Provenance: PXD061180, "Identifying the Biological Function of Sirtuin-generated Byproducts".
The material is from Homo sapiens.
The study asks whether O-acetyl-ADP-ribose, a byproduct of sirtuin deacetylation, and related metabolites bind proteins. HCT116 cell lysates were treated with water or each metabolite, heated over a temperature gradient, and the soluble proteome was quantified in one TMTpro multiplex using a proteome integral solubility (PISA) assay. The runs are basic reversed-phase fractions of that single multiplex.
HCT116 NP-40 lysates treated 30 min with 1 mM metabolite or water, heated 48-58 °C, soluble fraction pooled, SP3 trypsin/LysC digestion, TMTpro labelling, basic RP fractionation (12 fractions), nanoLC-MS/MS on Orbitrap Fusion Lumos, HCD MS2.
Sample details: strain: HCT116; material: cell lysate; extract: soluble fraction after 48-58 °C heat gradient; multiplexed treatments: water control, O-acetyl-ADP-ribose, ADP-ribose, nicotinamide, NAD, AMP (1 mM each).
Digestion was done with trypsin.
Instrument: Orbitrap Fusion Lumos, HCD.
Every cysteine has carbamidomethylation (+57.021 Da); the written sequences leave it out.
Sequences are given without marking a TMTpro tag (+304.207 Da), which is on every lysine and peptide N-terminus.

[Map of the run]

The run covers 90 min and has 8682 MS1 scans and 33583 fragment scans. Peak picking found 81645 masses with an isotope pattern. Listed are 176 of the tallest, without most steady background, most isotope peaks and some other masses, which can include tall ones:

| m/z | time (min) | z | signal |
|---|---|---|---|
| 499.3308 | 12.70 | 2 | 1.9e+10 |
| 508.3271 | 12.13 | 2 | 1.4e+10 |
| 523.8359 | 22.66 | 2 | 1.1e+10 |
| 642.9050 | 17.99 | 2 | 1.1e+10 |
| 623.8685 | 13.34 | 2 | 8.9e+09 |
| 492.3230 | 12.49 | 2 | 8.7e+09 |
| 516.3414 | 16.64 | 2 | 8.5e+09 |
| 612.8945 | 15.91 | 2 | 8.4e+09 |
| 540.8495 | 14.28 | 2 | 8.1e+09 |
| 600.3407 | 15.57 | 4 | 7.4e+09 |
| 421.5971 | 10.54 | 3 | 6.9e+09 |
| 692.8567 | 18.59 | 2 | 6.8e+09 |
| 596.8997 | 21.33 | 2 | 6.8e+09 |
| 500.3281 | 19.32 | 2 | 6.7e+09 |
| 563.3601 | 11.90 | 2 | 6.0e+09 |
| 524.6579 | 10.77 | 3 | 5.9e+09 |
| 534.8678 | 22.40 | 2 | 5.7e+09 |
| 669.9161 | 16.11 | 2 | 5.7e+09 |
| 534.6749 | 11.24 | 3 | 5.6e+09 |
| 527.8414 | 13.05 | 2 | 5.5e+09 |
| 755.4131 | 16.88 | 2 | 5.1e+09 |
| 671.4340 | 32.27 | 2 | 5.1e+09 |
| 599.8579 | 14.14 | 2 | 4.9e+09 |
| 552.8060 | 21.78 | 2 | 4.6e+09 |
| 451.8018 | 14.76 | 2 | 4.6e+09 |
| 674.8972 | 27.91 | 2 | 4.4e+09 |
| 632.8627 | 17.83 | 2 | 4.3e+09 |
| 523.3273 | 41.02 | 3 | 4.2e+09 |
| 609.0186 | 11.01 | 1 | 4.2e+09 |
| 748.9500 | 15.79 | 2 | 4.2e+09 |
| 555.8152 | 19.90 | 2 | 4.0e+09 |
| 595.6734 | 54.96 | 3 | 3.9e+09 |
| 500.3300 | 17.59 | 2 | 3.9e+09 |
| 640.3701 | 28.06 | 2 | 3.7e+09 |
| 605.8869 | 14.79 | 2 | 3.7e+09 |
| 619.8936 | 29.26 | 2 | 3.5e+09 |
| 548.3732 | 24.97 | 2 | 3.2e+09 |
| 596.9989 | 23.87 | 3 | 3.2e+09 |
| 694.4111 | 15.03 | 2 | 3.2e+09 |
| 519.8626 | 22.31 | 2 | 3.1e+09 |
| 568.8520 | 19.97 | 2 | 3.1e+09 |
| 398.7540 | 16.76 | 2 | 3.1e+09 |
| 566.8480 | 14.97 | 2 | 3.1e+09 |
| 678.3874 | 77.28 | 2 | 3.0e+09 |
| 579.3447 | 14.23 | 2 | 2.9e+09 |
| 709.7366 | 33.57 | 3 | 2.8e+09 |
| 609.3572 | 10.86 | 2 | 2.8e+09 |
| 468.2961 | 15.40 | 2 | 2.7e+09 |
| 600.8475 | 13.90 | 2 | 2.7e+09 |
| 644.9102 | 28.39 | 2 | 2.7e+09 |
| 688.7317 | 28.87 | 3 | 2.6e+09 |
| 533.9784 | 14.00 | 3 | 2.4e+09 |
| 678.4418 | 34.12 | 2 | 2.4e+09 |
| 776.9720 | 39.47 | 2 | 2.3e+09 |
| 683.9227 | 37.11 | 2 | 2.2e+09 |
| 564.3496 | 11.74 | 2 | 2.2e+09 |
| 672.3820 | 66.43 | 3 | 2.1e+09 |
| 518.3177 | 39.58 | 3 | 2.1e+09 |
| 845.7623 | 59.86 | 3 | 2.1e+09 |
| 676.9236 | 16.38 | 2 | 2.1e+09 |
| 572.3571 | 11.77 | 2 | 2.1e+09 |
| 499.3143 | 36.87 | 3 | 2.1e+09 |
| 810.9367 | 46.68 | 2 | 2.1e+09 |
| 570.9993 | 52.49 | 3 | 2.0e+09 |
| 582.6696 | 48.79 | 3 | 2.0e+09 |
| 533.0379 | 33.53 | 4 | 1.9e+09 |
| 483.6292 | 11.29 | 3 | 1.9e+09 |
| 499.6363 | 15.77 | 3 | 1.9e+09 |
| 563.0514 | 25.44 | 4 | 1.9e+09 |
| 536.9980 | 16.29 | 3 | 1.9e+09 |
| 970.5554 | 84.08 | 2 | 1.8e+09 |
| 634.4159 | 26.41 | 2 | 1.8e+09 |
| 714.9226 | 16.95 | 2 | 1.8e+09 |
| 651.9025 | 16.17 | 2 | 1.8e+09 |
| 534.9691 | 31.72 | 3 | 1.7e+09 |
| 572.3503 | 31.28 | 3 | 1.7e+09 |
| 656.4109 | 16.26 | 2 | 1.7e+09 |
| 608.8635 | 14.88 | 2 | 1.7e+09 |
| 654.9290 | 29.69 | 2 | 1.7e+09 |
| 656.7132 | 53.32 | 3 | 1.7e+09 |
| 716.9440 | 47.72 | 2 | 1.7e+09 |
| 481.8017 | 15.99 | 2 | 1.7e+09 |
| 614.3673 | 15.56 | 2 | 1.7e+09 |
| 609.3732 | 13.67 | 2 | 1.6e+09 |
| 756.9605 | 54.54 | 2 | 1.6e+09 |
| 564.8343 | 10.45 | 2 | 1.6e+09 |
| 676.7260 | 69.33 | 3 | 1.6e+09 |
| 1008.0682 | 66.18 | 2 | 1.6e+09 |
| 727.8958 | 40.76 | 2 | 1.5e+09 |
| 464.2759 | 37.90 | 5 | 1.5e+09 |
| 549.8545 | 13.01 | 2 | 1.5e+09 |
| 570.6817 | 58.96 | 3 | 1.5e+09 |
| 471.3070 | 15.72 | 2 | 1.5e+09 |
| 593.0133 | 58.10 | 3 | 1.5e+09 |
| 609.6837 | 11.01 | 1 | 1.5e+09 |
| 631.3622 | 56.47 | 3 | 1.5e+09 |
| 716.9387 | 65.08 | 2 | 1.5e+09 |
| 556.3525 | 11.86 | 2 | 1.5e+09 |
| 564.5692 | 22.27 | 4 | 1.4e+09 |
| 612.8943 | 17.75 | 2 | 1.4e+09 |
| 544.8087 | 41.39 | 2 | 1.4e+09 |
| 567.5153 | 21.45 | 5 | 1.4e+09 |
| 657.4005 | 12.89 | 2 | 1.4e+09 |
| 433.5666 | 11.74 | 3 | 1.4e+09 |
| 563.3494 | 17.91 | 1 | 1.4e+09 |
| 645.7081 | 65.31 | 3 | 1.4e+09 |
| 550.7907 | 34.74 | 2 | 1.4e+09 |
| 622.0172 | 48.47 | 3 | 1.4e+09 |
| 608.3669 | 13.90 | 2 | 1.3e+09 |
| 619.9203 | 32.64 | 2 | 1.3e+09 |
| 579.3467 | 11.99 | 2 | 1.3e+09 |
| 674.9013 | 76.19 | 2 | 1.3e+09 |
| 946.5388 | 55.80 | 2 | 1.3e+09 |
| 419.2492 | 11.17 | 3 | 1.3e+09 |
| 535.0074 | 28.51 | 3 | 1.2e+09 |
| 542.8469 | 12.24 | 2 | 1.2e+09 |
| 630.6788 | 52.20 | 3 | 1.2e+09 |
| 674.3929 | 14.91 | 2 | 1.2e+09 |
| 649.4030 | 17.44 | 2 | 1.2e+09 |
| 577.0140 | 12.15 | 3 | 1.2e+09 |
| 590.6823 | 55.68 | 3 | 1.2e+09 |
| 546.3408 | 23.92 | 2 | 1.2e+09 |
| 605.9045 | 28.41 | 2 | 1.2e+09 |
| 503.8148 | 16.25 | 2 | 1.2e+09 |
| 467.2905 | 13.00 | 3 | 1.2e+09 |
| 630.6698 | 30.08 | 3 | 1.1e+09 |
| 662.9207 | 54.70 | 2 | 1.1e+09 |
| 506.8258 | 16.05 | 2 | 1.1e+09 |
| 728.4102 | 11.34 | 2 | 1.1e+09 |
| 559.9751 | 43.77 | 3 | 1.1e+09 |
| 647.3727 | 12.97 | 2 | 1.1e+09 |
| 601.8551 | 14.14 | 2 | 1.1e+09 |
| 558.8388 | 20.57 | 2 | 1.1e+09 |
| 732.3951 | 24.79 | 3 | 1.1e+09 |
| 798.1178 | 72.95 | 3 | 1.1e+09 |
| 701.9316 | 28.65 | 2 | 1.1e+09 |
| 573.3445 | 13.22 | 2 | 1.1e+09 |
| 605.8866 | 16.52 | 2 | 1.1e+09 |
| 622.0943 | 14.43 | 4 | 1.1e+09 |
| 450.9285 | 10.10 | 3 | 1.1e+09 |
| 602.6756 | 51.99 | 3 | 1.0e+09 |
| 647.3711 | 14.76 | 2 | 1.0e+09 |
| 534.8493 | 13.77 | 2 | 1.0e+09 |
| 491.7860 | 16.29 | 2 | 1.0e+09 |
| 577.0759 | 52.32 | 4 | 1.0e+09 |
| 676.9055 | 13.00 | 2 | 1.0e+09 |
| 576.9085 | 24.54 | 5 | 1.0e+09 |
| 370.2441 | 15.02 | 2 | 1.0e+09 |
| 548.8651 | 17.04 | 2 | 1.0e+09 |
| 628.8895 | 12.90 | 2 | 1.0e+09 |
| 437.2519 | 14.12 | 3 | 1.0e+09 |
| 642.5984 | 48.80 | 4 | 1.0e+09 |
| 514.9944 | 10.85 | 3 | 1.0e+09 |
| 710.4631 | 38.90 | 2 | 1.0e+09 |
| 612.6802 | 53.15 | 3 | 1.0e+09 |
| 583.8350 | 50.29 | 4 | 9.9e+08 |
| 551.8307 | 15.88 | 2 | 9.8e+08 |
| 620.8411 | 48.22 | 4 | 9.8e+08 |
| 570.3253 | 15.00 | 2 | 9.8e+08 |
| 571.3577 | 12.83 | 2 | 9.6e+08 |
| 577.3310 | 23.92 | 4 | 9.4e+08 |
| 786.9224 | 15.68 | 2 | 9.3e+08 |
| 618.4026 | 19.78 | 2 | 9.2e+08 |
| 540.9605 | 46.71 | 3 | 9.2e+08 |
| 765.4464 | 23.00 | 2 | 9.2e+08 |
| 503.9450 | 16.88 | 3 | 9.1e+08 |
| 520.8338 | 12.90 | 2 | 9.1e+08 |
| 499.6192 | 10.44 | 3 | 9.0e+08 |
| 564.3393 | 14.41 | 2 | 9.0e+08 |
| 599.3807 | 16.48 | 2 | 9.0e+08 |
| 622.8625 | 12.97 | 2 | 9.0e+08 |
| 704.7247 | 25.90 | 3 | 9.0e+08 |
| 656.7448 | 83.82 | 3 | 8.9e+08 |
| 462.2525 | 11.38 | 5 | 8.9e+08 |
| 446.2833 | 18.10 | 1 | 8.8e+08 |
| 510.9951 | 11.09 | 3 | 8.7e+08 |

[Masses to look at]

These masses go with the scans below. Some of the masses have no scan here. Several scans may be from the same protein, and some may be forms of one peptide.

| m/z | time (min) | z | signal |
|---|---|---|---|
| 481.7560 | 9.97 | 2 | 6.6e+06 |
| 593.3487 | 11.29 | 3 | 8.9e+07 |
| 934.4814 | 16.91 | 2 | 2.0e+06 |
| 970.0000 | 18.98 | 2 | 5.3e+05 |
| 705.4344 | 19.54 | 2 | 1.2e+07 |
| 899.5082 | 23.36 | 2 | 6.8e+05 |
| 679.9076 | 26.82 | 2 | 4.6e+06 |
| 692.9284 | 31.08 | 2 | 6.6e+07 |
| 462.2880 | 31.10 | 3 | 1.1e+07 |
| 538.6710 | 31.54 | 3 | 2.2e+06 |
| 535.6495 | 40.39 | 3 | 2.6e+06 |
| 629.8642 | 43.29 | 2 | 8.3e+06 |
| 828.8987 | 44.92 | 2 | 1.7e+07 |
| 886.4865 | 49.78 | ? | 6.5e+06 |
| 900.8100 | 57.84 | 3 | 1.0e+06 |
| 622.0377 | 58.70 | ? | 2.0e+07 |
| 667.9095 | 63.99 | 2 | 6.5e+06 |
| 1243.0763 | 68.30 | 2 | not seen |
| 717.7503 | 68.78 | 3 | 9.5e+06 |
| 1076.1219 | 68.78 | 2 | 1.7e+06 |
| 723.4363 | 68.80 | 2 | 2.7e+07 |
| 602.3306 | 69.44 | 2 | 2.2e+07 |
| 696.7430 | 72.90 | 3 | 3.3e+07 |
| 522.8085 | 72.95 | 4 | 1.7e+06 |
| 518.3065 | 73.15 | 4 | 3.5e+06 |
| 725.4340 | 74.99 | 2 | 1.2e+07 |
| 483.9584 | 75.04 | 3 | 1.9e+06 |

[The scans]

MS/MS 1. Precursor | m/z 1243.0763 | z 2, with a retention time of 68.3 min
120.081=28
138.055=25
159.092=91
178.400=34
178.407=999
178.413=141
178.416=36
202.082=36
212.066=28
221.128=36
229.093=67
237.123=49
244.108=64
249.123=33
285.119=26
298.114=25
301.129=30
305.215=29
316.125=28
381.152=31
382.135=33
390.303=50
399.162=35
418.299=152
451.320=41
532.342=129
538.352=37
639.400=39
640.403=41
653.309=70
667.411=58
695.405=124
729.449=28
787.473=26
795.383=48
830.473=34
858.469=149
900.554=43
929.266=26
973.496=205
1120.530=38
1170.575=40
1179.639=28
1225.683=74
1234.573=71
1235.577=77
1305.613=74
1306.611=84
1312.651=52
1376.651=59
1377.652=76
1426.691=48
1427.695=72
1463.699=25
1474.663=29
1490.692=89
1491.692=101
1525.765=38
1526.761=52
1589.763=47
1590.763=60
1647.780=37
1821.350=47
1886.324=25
Proposed peptide: INYYDM[Oxidation]NAANVGWNNSTFA (prob. 99%)
Source protein: Macrophage migration inhibitory factor (MIF, P14174)
Peak labels: 120.081 (immonium F); 159.092 (immonium W); 237.123 (y2); 298.114 (int. NNS-H2O); 305.215 (intact tag); 316.125 (int. NNS); 390.303 (a1); 418.299 (b1); 532.342 (b2); 667.411 (a3); 695.405 (b3); 830.473 (a4); 858.469 (b4); 973.496 (b5); 1120.530 (b6); 1170.575 (b7-CH4SO); 1234.573 (b7); 1235.577 (b7+i); 1305.613 (b8); 1306.611 (b8+i); 1312.651 (b9-CH4SO); 1376.651 (b9); 1377.652 (b9+i); 1426.691 (b10-CH4SO); 1427.695 (b10-CH4SO+i); 1490.692 (b10); 1491.692 (b10+i); 1525.765 (b11-CH4SO); 1526.761 (b11-CH4SO+i); 1589.763 (b11); 1590.763 (b11+i)

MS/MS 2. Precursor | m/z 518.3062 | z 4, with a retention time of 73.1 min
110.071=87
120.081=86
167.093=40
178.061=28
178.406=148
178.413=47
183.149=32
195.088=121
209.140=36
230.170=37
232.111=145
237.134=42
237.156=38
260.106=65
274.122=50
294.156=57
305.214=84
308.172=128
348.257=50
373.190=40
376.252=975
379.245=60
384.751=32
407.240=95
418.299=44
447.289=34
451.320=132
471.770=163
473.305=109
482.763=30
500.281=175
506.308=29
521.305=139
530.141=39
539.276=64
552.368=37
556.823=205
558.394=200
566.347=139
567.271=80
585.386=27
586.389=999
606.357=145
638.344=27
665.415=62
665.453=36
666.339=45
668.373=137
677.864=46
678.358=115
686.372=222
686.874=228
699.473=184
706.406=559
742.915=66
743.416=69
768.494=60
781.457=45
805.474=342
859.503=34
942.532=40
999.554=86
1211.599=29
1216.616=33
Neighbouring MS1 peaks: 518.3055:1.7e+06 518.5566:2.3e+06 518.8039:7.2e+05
Proposed peptide: APIICVLGHVD[Dehydrated]TGK (prob. 45%); or APIICVLGHVDT[Dehydrated]GK (prob. 40%)
Too few site-determining ions to place the modification firmly.
Source protein: Eukaryotic translation initiation factor 5B (EIF5B, O60841)
Peak labels (best match): 110.071 (immonium H); 167.093 (int. GH-CO); 195.088 (int. GH); 209.140 (int. HV-CO); 232.111 (int. CV-CO); 237.134 (int. HV); 260.106 (int. CV); 274.122 (int. IC); 294.156 (int. GHV); 305.214 (intact tag); 308.172 (int. LGH); 348.257 (a1); 373.190 (int. ICV); 376.252 (b1); 407.240 (int. VLGH); 451.320 (y1); 471.770 (y6²⁺); 473.305 (b2); 500.281 (y7²⁺); 556.823 (y8²⁺); 558.394 (a3); 586.389 (b3); 606.357 (y9²⁺); 677.864 (y10-NH3²⁺); 686.372 (y10²⁺); 686.874 (y10²⁺+i); 699.473 (b4); 706.406 (y4); 742.915 (y11²⁺); 743.416 (y11²⁺+i); 805.474 (y5); 859.503 (b5); 942.532 (y6); 999.554 (y7)

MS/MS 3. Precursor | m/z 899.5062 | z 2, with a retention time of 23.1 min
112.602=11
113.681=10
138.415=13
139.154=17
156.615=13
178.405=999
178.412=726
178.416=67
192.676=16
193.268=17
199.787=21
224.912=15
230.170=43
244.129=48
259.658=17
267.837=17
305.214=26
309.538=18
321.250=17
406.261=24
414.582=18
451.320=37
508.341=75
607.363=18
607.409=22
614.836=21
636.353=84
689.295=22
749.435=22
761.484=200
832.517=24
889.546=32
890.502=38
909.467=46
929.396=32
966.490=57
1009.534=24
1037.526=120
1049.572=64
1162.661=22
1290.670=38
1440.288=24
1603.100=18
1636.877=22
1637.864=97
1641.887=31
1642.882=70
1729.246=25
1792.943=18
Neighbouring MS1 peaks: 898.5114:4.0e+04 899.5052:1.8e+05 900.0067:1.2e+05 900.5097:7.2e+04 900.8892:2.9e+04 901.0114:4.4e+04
Proposed peptide: TTEICGAPGVGK (prob. 99%)
Source protein: DNA repair protein RAD51 homolog 3 (RAD51C, O43502)
Peak labels: 305.214 (intact tag); 406.261 (b1); 451.320 (y1); 508.341 (y2); 607.409 (y3); 636.353 (b3); 749.435 (b4); 761.484 (y5); 832.517 (y6); 889.546 (y7); 890.502 (precursor-H2O²⁺); 909.467 (b5); 966.490 (b6); 1009.534 (a7); 1037.526 (b7); 1049.572 (y8); 1162.661 (y9); 1290.670 (b10)

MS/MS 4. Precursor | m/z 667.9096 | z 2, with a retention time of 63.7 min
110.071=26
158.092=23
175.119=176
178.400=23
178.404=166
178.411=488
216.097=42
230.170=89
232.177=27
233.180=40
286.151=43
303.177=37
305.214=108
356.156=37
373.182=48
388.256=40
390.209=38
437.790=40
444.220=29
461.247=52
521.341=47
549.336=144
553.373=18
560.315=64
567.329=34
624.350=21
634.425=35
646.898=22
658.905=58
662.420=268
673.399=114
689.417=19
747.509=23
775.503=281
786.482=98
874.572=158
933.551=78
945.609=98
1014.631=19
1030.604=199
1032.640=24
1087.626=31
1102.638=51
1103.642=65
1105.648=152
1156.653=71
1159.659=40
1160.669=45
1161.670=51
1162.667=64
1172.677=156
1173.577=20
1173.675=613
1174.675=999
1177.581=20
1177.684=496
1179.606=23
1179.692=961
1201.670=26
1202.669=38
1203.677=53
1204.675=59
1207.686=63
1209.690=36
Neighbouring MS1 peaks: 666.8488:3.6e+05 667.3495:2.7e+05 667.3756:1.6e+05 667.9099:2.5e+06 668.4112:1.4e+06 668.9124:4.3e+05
Proposed peptide: PFLLVASQR (prob. 99%)
Source protein: Ribosome biogenesis protein BOP1 (BOP1, Q14137)
Peak labels: 158.092 (y1-NH3); 175.119 (y1); 286.151 (y2-NH3); 303.177 (y2); 305.214 (intact tag); 373.182 (y3-NH3); 390.209 (y3); 444.220 (y4-NH3); 461.247 (y4); 521.341 (a2); 549.336 (b2); 560.315 (y5); 634.425 (a3); 658.905 (precursor-H2O²⁺); 662.420 (b3); 673.399 (y6); 747.509 (a4); 775.503 (b4); 786.482 (y7); 874.572 (b5); 933.551 (y8); 945.609 (b6); 1014.631 (b7-H2O); 1032.640 (b7)

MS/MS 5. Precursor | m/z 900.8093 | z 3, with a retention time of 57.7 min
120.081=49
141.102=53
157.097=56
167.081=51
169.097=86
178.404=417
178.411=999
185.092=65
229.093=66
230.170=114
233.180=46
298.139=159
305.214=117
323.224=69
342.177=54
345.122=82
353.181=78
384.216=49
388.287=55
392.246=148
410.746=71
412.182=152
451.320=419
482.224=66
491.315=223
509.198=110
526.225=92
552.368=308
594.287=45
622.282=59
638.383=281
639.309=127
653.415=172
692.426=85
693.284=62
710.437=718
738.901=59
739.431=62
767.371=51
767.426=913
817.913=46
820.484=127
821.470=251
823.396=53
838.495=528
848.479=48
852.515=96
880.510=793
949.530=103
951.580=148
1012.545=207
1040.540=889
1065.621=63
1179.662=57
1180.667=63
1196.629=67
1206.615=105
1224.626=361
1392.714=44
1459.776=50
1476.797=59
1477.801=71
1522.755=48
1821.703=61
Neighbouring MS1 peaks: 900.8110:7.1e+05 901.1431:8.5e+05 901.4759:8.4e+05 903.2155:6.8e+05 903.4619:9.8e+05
Proposed peptide: SVFEICPSPAENNIQGTTK (prob. 99%)
Source protein: Methylcytosine dioxygenase TET2 (TET2, Q6N021)
Peak labels: 120.081 (immonium F); 141.102 (int. PA-CO); 157.097 (int. PS-CO); 167.081 (int. PS-H2O); 169.097 (int. PA); 185.092 (int. PS); 229.093 (int. NN); 298.139 (int. PAE); 305.214 (intact tag); 342.177 (int. NNI); 345.122 (int. CPS); 353.181 (int. PSPA); 392.246 (b1); 410.746 (y5-H2O²⁺); 412.182 (int. PAEN); 451.320 (y1); 482.224 (int. PSPAE); 491.315 (b2); 526.225 (int. PAENN); 552.368 (y2); 638.383 (b3); 639.309 (int. PAENNI); 653.415 (y3); 692.426 (y4-H2O); 710.437 (y4); 738.901 (y11²⁺); 739.431 (a4); 767.426 (b4); 820.484 (y5-H2O); 821.470 (y5-NH3); 838.495 (y5); 852.515 (a5); 880.510 (b5); 951.580 (y6); 1012.545 (a6); 1040.540 (b6); 1065.621 (y7); 1179.662 (y8); 1180.667 (y8+i); 1196.629 (a8); 1206.615 (b8-H2O); 1224.626 (b8); 1392.714 (b10); 1459.776 (y11-NH3); 1476.797 (y11); 1477.801 (y11+i)

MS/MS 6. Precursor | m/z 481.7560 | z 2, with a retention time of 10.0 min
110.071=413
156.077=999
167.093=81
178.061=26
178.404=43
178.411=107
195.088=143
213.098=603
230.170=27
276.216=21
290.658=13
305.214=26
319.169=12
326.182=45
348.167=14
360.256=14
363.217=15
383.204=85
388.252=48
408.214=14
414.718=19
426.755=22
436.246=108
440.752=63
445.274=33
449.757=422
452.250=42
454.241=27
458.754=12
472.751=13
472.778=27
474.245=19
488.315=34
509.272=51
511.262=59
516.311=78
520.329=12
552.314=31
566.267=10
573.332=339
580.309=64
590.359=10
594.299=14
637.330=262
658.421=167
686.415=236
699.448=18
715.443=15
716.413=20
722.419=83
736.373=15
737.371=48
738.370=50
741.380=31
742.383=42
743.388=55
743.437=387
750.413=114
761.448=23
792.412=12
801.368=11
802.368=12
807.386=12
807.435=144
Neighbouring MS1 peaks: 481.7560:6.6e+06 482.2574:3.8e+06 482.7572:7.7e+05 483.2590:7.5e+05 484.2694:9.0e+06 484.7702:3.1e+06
Proposed peptide: M[Oxidation]GAGLGH (prob. 99%)
Source protein: Heterogeneous nuclear ribonucleoprotein M (HNRNPM, P52272)
Peak labels: 110.071 (immonium H); 156.077 (y1); 195.088 (y2-H2O); 213.098 (y2); 305.214 (intact tag); 326.182 (y3); 383.204 (y4); 445.274 (b2-CH4SO); 449.757 (precursor-CH4SO²⁺); 452.250 (b1); 454.241 (y5); 472.751 (precursor-H2O²⁺); 509.272 (b2); 511.262 (y6); 516.311 (b3-CH4SO); 552.314 (a3); 573.332 (b4-CH4SO); 580.309 (b3); 637.330 (b4); 686.415 (b5-CH4SO); 722.419 (a5); 743.437 (b6-CH4SO); 750.413 (b5); 807.435 (b6)

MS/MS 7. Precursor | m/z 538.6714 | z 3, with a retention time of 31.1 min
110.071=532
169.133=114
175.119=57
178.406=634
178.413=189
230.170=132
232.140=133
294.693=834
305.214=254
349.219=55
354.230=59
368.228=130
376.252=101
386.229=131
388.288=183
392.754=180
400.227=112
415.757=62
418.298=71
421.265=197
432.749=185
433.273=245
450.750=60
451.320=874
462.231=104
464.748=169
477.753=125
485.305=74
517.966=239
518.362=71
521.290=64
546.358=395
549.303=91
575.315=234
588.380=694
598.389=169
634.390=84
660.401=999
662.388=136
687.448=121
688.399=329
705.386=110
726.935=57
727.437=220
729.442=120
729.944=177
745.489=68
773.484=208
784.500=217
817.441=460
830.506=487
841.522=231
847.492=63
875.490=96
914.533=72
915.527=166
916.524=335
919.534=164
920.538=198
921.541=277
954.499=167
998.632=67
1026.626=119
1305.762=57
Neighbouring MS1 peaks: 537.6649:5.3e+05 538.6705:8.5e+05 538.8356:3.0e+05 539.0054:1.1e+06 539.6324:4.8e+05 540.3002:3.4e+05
Proposed peptide: AGINIGPVHK (prob. 99%)
Source protein: Eukaryotic translation initiation factor 5B (EIF5B, O60841)
Peak labels: 110.071 (immonium H); 294.693 (y2²⁺); 305.214 (intact tag); 376.252 (b1); 392.754 (y4²⁺); 421.265 (y5²⁺); 433.273 (b2); 451.320 (y1); 518.362 (a3); 546.358 (b3); 588.380 (y2); 660.401 (b4); 687.448 (y3); 745.489 (a5); 773.484 (b5); 784.500 (y4); 830.506 (b6); 841.522 (y5); 998.632 (a8); 1026.626 (b8)

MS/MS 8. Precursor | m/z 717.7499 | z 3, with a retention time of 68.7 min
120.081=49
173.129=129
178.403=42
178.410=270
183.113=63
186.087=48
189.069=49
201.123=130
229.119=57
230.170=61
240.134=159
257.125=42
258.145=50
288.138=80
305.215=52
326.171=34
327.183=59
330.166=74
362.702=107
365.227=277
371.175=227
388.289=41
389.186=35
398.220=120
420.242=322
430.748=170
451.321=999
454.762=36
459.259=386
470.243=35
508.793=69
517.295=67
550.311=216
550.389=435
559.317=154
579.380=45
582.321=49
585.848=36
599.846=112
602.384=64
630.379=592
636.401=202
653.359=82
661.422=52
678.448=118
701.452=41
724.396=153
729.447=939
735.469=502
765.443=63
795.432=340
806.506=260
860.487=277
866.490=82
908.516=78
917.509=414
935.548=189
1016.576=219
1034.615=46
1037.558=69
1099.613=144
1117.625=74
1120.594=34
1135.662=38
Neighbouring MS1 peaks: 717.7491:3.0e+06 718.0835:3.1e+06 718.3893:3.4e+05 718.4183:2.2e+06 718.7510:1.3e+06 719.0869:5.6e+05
Proposed peptide: DPIVMGVTVEAGQVK (prob. 99%)
Source protein: Eukaryotic translation initiation factor 5B (EIF5B, O60841)
Peak labels: 173.129 (int. VT-CO); 183.113 (int. VT-H2O); 186.087 (int. GQ); 189.069 (int. MG); 201.123 (int. VT); 229.119 (int. VE); 240.134 (int. GVT-H2O); 257.125 (int. AGQ); 258.145 (int. GVT); 288.138 (int. VMG); 305.215 (intact tag); 330.166 (int. TVE); 389.186 (int. MGVT); 420.242 (b1); 451.321 (y1); 517.295 (b2); 550.389 (y2); 602.384 (a3); 630.379 (b3); 661.422 (y3-NH3); 678.448 (y3); 701.452 (a4); 729.447 (b4); 735.469 (y4); 806.506 (y5); 860.487 (b5); 917.509 (b6); 935.548 (y6); 1016.576 (b7); 1034.615 (y7); 1099.613 (b8-H2O); 1117.625 (b8); 1135.662 (y8)

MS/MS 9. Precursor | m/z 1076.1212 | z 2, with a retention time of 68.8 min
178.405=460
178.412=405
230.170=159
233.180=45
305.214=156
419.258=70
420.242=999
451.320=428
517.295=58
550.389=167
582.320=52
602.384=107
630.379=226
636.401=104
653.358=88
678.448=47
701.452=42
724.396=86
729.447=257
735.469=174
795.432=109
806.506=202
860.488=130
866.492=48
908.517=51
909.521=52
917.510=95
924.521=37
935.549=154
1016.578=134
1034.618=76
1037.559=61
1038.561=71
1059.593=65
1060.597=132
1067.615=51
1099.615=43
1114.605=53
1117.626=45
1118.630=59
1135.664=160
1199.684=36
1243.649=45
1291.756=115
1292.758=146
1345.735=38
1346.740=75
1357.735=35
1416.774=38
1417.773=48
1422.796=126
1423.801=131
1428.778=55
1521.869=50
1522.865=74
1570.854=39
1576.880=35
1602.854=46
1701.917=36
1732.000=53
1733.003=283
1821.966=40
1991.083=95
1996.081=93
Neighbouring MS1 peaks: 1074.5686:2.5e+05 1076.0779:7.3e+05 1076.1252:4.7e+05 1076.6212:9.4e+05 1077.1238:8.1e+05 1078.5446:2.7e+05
The same neutral mass as scan 8, at another charge and at about the same time. Shared peaks include that scan's y1, y2, y3, y4, y5, y6, y7 and y8.
Proposed peptide: DPIVMGVTVEAGQVK (prob. 99%)
Source protein: Eukaryotic translation initiation factor 5B (EIF5B, O60841)
Peak labels: 305.214 (intact tag); 420.242 (b1); 451.320 (y1); 517.295 (b2); 550.389 (y2); 602.384 (a3); 630.379 (b3); 678.448 (y3); 701.452 (a4); 729.447 (b4); 735.469 (y4); 806.506 (y5); 860.488 (b5); 917.510 (b6); 935.549 (y6); 1016.578 (b7); 1034.618 (y7); 1067.615 (precursor-NH3²⁺); 1099.615 (b8-H2O); 1117.626 (b8); 1118.630 (y8-NH3); 1135.664 (y8); 1291.756 (y10); 1292.758 (y10+i); 1345.735 (b10); 1416.774 (b11); 1417.773 (b11+i); 1422.796 (y11); 1423.801 (y11+i); 1521.869 (y12); 1522.865 (y12+i); 1732.000 (y14)

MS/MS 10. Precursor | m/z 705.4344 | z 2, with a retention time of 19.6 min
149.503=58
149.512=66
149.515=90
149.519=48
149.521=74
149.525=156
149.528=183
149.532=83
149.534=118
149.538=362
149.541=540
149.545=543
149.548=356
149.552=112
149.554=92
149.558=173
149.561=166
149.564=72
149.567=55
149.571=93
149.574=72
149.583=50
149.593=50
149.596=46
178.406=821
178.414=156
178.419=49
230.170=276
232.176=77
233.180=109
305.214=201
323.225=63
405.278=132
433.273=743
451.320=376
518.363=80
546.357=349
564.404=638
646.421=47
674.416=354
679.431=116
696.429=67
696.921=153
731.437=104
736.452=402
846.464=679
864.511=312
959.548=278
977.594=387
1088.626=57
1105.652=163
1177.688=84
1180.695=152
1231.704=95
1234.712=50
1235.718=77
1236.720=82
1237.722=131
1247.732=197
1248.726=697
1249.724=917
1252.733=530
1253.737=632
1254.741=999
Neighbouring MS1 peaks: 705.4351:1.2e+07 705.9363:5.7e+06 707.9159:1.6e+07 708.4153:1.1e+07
Proposed peptide: QLQGDLK (prob. 99%)
Source protein: Zinc finger CCCH-type with G patch domain-containing protein (ZGPAT, Q8N5A5)
Peak labels: 305.214 (intact tag); 405.278 (a1); 433.273 (b1); 451.320 (y1); 518.363 (a2); 546.357 (b2); 564.404 (y2); 646.421 (a3); 674.416 (b3); 679.431 (y3); 696.429 (precursor-H2O²⁺); 696.921 (precursor-NH3²⁺); 731.437 (b4); 736.452 (y4); 846.464 (b5); 864.511 (y5); 959.548 (b6); 977.594 (y6)

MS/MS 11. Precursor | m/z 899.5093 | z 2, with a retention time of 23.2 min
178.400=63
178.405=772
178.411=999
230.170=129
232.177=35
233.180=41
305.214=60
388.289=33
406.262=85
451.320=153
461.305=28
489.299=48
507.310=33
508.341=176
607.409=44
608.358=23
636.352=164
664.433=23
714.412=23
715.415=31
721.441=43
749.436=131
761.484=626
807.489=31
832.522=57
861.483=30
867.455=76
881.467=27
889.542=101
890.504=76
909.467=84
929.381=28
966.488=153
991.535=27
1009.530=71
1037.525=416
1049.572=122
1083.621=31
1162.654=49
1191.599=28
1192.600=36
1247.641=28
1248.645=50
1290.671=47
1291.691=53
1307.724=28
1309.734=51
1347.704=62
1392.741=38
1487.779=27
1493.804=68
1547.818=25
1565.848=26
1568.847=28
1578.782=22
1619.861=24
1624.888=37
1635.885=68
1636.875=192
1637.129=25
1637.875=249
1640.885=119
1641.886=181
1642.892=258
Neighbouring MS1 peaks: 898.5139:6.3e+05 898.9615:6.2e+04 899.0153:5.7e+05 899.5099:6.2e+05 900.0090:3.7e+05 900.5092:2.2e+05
The same precursor as scan 3 and at about the same time. The peaks in common include scan 3's y1, y2, y3, y5, y6, y7, y8 and y9.
Proposed peptide: TTEICGAPGVGK (prob. 99%)
Source protein: DNA repair protein RAD51 homolog 3 (RAD51C, O43502)
Peak labels: 305.214 (intact tag); 406.262 (b1); 451.320 (y1); 489.299 (b2-H2O); 507.310 (b2); 508.341 (y2); 607.409 (y3); 608.358 (a3); 636.352 (b3); 664.433 (y4); 721.441 (a4); 749.436 (b4); 761.484 (y5); 832.522 (y6); 881.467 (a5); 889.542 (y7); 890.504 (precursor-H2O²⁺); 909.467 (b5); 966.488 (b6); 1009.530 (a7); 1037.525 (b7); 1049.572 (y8); 1162.654 (y9); 1191.599 (b9); 1192.600 (b9+i); 1290.671 (b10); 1291.691 (y10); 1392.741 (y11)

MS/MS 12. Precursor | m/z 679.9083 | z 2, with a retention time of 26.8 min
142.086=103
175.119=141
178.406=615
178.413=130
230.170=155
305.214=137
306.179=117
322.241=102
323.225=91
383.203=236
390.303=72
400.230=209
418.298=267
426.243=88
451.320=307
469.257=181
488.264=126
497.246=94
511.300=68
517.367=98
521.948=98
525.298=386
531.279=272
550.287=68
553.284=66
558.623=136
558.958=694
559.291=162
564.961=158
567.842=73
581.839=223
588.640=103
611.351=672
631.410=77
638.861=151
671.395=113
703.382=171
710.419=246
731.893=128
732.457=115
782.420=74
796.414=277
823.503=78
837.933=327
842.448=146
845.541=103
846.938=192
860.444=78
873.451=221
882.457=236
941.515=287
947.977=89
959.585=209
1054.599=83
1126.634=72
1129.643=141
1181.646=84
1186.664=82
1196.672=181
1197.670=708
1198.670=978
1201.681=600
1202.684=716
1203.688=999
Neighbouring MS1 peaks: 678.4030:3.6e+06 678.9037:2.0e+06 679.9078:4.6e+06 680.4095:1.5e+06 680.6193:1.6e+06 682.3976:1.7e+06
Proposed peptide: LVNTINPGAR (prob. 99%)
Source protein: Regulator of nonsense transcripts 1 (UPF1, Q92900)
Peak labels: 175.119 (y1); 305.214 (intact tag); 383.203 (y4-NH3); 390.303 (a1); 400.230 (y4); 418.298 (b1); 497.246 (y5-NH3); 517.367 (b2); 631.410 (b3); 671.395 (precursor-NH3²⁺); 732.457 (b4); 842.448 (y8); 845.541 (b5); 941.515 (y9); 959.585 (b6)

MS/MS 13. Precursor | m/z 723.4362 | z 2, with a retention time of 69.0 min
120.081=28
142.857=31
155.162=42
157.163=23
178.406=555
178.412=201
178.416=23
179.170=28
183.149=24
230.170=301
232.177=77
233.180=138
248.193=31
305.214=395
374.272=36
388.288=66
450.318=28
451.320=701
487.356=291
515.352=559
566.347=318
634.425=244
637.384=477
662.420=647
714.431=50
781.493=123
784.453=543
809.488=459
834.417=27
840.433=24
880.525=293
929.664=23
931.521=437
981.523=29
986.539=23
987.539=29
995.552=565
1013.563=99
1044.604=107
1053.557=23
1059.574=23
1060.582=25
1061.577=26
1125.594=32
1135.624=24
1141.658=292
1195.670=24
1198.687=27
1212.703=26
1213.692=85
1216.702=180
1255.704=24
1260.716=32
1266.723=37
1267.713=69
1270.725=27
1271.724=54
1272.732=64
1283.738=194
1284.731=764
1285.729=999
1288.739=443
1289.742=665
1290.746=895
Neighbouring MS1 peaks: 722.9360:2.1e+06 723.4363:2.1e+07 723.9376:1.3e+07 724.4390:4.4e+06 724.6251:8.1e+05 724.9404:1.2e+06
Proposed peptide: PLFFADK (prob. 99%)
Source protein: Annexin A6 (ANXA6, P08133)
Peak labels: 120.081 (immonium F); 305.214 (intact tag); 374.272 (a1); 451.320 (y1); 487.356 (a2); 515.352 (b2); 566.347 (y2); 634.425 (a3); 637.384 (y3); 662.420 (b3); 714.431 (precursor-H2O²⁺); 781.493 (a4); 784.453 (y4); 809.488 (b4); 880.525 (b5); 931.521 (y5); 995.552 (b6); 1044.604 (y6)

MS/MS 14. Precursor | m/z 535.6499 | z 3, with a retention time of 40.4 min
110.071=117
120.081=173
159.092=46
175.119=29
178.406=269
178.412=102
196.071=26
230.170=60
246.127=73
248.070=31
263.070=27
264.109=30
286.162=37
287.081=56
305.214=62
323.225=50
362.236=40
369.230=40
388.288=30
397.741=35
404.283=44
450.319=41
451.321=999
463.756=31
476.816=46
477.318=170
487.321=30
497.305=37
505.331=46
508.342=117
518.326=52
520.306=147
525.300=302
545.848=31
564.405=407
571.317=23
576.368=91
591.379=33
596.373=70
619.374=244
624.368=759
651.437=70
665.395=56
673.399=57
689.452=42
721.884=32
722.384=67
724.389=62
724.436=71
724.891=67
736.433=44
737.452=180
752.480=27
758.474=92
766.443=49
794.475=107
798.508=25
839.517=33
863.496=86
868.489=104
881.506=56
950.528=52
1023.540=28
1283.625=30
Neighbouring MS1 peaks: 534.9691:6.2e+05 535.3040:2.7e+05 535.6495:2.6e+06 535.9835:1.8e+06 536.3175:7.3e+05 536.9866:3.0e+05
Proposed peptide: GYVIGSCIK (prob. 99%)
Source protein: Actin-related protein 3 (ACTR3, P61158) (or a close relative)
Peak labels: 248.070 (int. SC); 305.214 (intact tag); 362.236 (b1); 451.321 (y1); 497.305 (a2); 525.300 (b2); 564.405 (y2); 596.373 (a3); 624.368 (b3); 724.436 (y3); 737.452 (b4); 794.475 (b5); 863.496 (b6-H2O); 868.489 (y5); 881.506 (b6)

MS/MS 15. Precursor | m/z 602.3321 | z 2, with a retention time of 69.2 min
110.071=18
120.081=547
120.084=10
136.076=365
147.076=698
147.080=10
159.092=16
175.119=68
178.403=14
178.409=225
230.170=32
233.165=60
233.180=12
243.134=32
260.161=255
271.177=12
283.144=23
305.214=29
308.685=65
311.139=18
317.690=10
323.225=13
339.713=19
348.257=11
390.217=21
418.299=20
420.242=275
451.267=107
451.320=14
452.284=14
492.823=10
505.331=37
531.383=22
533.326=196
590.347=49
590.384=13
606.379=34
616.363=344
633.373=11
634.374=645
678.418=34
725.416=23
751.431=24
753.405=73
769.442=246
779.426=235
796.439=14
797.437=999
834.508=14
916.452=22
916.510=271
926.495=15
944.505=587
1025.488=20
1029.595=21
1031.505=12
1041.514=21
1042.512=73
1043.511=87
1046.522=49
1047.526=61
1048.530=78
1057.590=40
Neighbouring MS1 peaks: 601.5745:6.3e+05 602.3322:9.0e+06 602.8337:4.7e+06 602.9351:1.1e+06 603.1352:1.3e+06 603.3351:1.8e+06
Proposed peptide: DITYFIQ (prob. 99%)
Source protein: Actin-related protein 3 (ACTR3, P61158) (or a close relative)
Peak labels: 120.081 (immonium F); 136.076 (immonium Y); 147.076 (y1); 243.134 (y2-NH3); 260.161 (y2); 283.144 (int. YF-CO); 305.214 (intact tag); 311.139 (int. YF); 420.242 (b1); 505.331 (a2); 533.326 (b2); 606.379 (a3); 616.363 (b3-H2O); 634.374 (b3); 769.442 (a4); 779.426 (b4-H2O); 797.437 (b4); 916.510 (a5); 926.495 (b5-H2O); 944.505 (b5); 1029.595 (a6); 1057.590 (b6)

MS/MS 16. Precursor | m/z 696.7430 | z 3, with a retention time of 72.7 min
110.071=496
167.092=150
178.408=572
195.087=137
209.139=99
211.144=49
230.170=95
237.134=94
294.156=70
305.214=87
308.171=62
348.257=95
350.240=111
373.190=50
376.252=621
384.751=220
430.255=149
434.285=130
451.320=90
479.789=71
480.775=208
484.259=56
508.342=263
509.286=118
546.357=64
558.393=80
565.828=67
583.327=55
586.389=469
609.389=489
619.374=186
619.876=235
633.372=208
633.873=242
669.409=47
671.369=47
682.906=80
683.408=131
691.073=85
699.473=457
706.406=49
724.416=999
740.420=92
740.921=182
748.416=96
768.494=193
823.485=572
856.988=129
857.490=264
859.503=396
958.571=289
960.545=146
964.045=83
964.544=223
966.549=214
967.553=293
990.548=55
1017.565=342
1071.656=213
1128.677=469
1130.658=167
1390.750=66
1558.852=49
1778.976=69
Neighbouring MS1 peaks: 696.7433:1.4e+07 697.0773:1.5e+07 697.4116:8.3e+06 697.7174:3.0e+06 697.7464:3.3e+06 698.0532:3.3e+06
Proposed peptide: APIICVLGHVDTGK (prob. 99%)
Source protein: Eukaryotic translation initiation factor 5B (EIF5B, O60841)
Peak labels: 110.071 (immonium H); 167.092 (int. GH-CO); 195.087 (int. GH); 209.139 (int. HV-CO); 211.144 (int. PI); 237.134 (int. HV); 294.156 (int. GHV); 305.214 (intact tag); 308.171 (int. LGH); 348.257 (a1); 373.190 (int. ICV); 376.252 (b1); 451.320 (y1); 480.775 (y6²⁺); 484.259 (int. PIIC); 508.342 (y2); 509.286 (y7²⁺); 558.393 (a3); 565.828 (y8²⁺); 583.327 (int. PIICV); 586.389 (b3); 609.389 (y3); 633.372 (b9²⁺); 633.873 (b9²⁺+i); 682.906 (b10²⁺); 683.408 (b10²⁺+i); 691.073 (precursor-NH3³⁺); 699.473 (b4); 706.406 (y4-H2O); 724.416 (y4); 740.420 (b11²⁺); 823.485 (y5); 856.988 (y13²⁺); 857.490 (y13²⁺+i); 859.503 (b5); 958.571 (b6); 960.545 (y6); 1017.565 (y7); 1071.656 (b7); 1128.677 (b8); 1130.658 (y8)

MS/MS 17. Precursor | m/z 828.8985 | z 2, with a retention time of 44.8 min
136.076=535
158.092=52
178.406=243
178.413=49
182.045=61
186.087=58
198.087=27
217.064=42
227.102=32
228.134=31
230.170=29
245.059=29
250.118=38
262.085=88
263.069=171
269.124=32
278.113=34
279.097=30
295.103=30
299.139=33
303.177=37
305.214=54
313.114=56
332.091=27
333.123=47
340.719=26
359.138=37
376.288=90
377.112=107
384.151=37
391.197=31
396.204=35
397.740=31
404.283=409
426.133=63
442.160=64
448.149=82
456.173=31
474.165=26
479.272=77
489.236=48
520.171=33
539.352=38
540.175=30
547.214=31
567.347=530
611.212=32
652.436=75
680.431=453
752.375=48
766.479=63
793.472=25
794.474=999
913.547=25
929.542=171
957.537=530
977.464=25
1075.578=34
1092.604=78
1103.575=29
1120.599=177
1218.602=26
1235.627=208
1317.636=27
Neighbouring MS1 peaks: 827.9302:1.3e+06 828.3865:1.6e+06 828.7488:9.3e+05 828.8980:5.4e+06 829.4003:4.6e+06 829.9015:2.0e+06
Proposed peptide: VYINYYDM[Oxidation]NAA (prob. 99%)
Source protein: Macrophage migration inhibitory factor (MIF, P14174)
Peak labels: 136.076 (immonium Y); 158.092 (int. NA-CO); 186.087 (int. NA); 228.134 (int. IN); 250.118 (int. NY-CO); 262.085 (int. M[Oxidation]N); 263.069 (int. DM[Oxidation]); 278.113 (int. NY); 279.097 (int. YD); 305.214 (intact tag); 333.123 (int. M[Oxidation]NA); 376.288 (a1); 377.112 (int. DM[Oxidation]N); 391.197 (int. YIN); 404.283 (b1); 426.133 (int. YDM[Oxidation]); 442.160 (int. YYD); 448.149 (int. DM[Oxidation]NA); 520.171 (y5-NH3); 539.352 (a2); 540.175 (int. YDM[Oxidation]N); 567.347 (b2); 652.436 (a3); 680.431 (b3); 766.479 (a4); 794.474 (b4); 929.542 (a5); 957.537 (b5); 1092.604 (a6); 1103.575 (b6-NH3); 1120.599 (b6); 1218.602 (b7-NH3); 1235.627 (b7)

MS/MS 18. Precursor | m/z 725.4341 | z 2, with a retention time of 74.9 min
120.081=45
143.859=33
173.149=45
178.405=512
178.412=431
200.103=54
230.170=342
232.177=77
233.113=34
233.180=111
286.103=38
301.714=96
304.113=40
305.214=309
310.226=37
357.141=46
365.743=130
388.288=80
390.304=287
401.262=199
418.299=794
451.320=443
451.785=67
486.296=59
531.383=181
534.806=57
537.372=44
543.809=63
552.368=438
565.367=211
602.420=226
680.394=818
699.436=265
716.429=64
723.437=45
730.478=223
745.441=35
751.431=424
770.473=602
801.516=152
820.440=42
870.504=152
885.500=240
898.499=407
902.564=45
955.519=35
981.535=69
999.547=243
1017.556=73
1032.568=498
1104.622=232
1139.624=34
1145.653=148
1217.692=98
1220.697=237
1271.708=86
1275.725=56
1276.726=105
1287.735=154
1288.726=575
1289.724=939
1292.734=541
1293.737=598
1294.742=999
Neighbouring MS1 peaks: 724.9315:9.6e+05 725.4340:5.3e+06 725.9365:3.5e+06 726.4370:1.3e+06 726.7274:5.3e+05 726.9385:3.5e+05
Proposed peptide: LFDAFTK (prob. 99%)
Source protein: Eukaryotic translation initiation factor 5B (EIF5B, O60841)
Peak labels: 120.081 (immonium F); 305.214 (intact tag); 390.304 (a1); 418.299 (b1); 451.320 (y1); 537.372 (a2); 552.368 (y2); 565.367 (b2); 680.394 (b3); 699.436 (y3); 716.429 (precursor-H2O²⁺); 723.437 (a4); 751.431 (b4); 770.473 (y4); 870.504 (a5); 885.500 (y5); 898.499 (b5); 981.535 (b6-H2O); 999.547 (b6); 1032.568 (y6)

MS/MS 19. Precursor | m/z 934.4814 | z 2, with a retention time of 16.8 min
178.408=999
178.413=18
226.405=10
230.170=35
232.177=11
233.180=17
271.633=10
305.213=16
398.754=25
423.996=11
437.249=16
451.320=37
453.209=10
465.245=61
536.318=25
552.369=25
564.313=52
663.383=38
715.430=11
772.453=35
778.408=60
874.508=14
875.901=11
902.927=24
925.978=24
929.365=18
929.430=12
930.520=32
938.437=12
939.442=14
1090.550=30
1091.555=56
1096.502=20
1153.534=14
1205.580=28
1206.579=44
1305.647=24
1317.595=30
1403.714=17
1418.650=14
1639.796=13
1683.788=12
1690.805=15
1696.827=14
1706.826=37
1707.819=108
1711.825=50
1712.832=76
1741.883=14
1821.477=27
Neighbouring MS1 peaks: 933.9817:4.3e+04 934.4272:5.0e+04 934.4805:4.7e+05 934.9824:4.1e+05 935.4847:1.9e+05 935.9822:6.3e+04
Proposed peptide: CVVDCGTGYTK (prob. 99%)
Source protein: Actin-related protein 3 (ACTR3, P61158) (or a close relative)
Peak labels: 305.213 (intact tag); 437.249 (y5²⁺); 451.320 (y1); 465.245 (b1); 536.318 (a2); 552.369 (y2); 564.313 (b2); 663.383 (b3); 715.430 (y3); 772.453 (y4); 778.408 (b4); 930.520 (y6); 938.437 (b5); 939.442 (b5+i); 1090.550 (y7); 1096.502 (b7); 1153.534 (b8); 1205.580 (y8); 1403.714 (y10)

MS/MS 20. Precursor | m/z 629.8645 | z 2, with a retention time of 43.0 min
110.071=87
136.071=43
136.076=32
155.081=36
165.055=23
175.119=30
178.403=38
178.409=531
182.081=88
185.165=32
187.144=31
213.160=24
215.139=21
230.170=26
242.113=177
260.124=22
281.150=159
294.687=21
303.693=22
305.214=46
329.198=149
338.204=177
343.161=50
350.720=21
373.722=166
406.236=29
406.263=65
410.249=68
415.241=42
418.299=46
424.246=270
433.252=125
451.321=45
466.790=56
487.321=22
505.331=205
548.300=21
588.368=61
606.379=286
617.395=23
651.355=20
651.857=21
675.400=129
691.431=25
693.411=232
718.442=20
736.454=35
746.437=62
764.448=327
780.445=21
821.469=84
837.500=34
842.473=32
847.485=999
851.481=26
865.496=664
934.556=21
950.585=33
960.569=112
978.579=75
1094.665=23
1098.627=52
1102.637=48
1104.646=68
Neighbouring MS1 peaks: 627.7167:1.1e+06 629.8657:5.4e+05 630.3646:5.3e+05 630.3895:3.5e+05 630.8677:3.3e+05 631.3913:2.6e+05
Proposed peptide: TVTSATIVY (prob. 99%)
Source protein: Regulator of nonsense transcripts 1 (UPF1, Q92900)
Peak labels: 136.076 (immonium Y); 182.081 (y1); 185.165 (int. IV-CO); 187.144 (int. TI-CO); 213.160 (int. IV); 215.139 (int. TI); 242.113 (int. TSA-H2O); 260.124 (int. TSA); 281.150 (y2); 305.214 (intact tag); 406.263 (b1); 487.321 (b2-H2O); 505.331 (b2); 588.368 (b3-H2O); 606.379 (b3); 675.400 (b4-H2O); 693.411 (b4); 736.454 (a5); 746.437 (b5-H2O); 764.448 (b5); 837.500 (a6); 847.485 (b6-H2O); 865.496 (b6); 950.585 (a7); 960.569 (b7-H2O); 978.579 (b7)

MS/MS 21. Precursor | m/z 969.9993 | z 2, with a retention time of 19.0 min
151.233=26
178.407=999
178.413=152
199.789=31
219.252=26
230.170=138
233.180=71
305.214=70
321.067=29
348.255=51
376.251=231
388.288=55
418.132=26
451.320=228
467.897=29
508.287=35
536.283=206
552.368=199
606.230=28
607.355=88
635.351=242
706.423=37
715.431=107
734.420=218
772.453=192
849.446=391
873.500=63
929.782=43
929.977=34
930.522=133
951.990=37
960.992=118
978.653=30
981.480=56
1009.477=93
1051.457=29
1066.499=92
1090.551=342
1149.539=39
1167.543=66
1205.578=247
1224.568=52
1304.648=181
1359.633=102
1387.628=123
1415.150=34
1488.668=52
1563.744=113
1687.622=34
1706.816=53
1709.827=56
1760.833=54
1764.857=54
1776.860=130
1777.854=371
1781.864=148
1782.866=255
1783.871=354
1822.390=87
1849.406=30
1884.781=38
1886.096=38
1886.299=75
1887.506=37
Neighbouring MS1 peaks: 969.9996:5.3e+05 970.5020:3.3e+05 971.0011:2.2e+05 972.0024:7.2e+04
Against scan 19, the neutral mass is about 71.04 Da heavier. The peaks in common include scan 19's y1, y2, y3, y4, y6, y7 and y8. Moved by the same mass: scan 19's b1 to 536.283 (b2 here), b2 to 635.351 (b3 here), b3 to 734.420 (b4 here), b4 to 849.446 (b5 here), b5 to 1009.477 (b6 here).
Proposed peptide: ACVVDCGTGYTK (prob. 99%)
Source protein: Actin-related protein 3 (ACTR3, P61158)
Peak labels: 305.214 (intact tag); 348.255 (a1); 376.251 (b1); 451.320 (y1); 508.287 (a2); 536.283 (b2); 552.368 (y2); 607.355 (a3); 635.351 (b3); 706.423 (a4); 715.431 (y3); 734.420 (b4); 772.453 (y4); 849.446 (b5); 873.500 (y5); 930.522 (y6); 960.992 (precursor-H2O²⁺); 981.480 (a6); 1009.477 (b6); 1066.499 (b7); 1090.551 (y7); 1149.539 (b8-H2O); 1167.543 (b8); 1205.578 (y8); 1224.568 (b9); 1304.648 (y9); 1359.633 (a10); 1387.628 (b10); 1488.668 (b11); 1563.744 (y11)

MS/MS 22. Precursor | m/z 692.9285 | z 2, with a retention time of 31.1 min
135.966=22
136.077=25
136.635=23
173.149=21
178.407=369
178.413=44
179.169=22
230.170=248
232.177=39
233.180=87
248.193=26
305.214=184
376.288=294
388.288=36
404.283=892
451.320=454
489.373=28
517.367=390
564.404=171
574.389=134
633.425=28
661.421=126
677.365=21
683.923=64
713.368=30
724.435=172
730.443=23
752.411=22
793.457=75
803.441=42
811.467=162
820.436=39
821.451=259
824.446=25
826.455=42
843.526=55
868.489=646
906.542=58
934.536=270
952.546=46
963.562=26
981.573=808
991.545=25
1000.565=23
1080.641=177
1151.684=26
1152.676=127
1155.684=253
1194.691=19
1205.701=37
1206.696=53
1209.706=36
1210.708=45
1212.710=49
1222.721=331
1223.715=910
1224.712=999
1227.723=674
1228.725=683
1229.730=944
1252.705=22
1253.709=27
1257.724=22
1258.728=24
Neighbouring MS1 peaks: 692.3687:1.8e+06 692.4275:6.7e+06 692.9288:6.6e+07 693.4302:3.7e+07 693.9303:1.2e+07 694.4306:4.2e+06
Compared with scan 14, this peptide measures about 220.09 Da lighter. The peaks in common include that scan's y1, y2, y3 and y5. Moved by the same mass: that scan's b3 to 404.283 (b1 here), b4 to 517.367 (b2 here), b5 to 574.389 (b3 here), b6 to 661.421 (b4 here).
Proposed peptide: VIGSCIK (prob. 99%)
Source protein: Actin-related protein 3 (ACTR3, P61158) (or a close relative)
Peak labels: 305.214 (intact tag); 376.288 (a1); 404.283 (b1); 451.320 (y1); 489.373 (a2); 517.367 (b2); 564.404 (y2); 574.389 (b3); 633.425 (a4); 661.421 (b4); 683.923 (precursor-H2O²⁺); 724.435 (y3); 793.457 (y4-H2O); 803.441 (b5-H2O); 811.467 (y4); 821.451 (b5); 868.489 (y5); 906.542 (a6); 934.536 (b6); 963.562 (y6-H2O); 981.573 (y6)

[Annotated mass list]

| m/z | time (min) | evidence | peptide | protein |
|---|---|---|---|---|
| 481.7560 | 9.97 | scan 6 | M[Oxidation]GAGLGH | HNRNPM |
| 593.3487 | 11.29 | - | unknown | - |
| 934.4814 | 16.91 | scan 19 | CVVDCGTGYTK | ACTR3 (or a close relative) |
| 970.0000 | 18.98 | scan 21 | ACVVDCGTGYTK | ACTR3 |
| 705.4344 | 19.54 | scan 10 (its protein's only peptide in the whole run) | QLQGDLK | ZGPAT (rests on one peptide) |
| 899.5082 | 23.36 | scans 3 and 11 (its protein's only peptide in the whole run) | TTEICGAPGVGK | RAD51C (rests on one peptide) |
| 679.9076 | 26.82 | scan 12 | LVNTINPGAR | UPF1 |
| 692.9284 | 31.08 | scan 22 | VIGSCIK | ACTR3 (or a close relative) |
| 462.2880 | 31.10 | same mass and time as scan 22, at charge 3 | VIGSCIK | ACTR3 (or a close relative) |
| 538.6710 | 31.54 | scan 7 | AGINIGPVHK | EIF5B |
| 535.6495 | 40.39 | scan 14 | GYVIGSCIK | ACTR3 (or a close relative) |
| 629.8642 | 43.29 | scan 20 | TVTSATIVY | UPF1 |
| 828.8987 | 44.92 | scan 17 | VYINYYDM[Oxidation]NAA | MIF |
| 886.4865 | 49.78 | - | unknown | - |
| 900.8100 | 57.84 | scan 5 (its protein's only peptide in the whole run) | SVFEICPSPAENNIQGTTK | TET2 (rests on one peptide) |
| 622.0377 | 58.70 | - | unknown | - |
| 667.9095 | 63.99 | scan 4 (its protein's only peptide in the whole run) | PFLLVASQR | BOP1 (rests on one peptide) |
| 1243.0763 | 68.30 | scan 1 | INYYDM[Oxidation]NAANVGWNNSTFA | MIF |
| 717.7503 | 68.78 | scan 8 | DPIVMGVTVEAGQVK | EIF5B |
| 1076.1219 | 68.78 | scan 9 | DPIVMGVTVEAGQVK | EIF5B |
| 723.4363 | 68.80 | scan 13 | PLFFADK | ANXA6 |
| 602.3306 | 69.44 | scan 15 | DITYFIQ | ACTR3 (or a close relative) |
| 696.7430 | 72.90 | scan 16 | APIICVLGHVDTGK | EIF5B |
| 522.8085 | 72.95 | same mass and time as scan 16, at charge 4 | APIICVLGHVDTGK | EIF5B |
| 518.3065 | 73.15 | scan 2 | APIICVLGHVD[Dehydrated]TGK (site uncertain) | EIF5B |
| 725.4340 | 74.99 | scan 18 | LFDAFTK | EIF5B |
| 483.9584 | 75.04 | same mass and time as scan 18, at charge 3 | LFDAFTK | EIF5B |

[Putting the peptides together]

- Scans 1 and 17: 2 peptides of Macrophage migration inhibitory factor (MIF, P14174). These scans cover residues 95-115 of its 115 residues.
- Scans 2, 7, 8, 9, 16 and 18: 4 peptides of Eukaryotic translation initiation factor 5B (EIF5B, O60841). These scans cover residues 631-644, 1006-1015, 1065-1071 and 1106-1120 of its 1220 residues.
- Scans 12 and 20: 2 peptides of Regulator of nonsense transcripts 1 (UPF1, Q92900). These scans cover residues 510-518 and 930-939 of its 1129 residues.
- Scans 14, 15, 19, 21 and 22: 5 peptides of Actin-related protein 3 (ACTR3, P61158). These scans cover residues 7-18, 183-191 and 199-205 of its 418 residues. 4 of the peptides could also come from a close relative.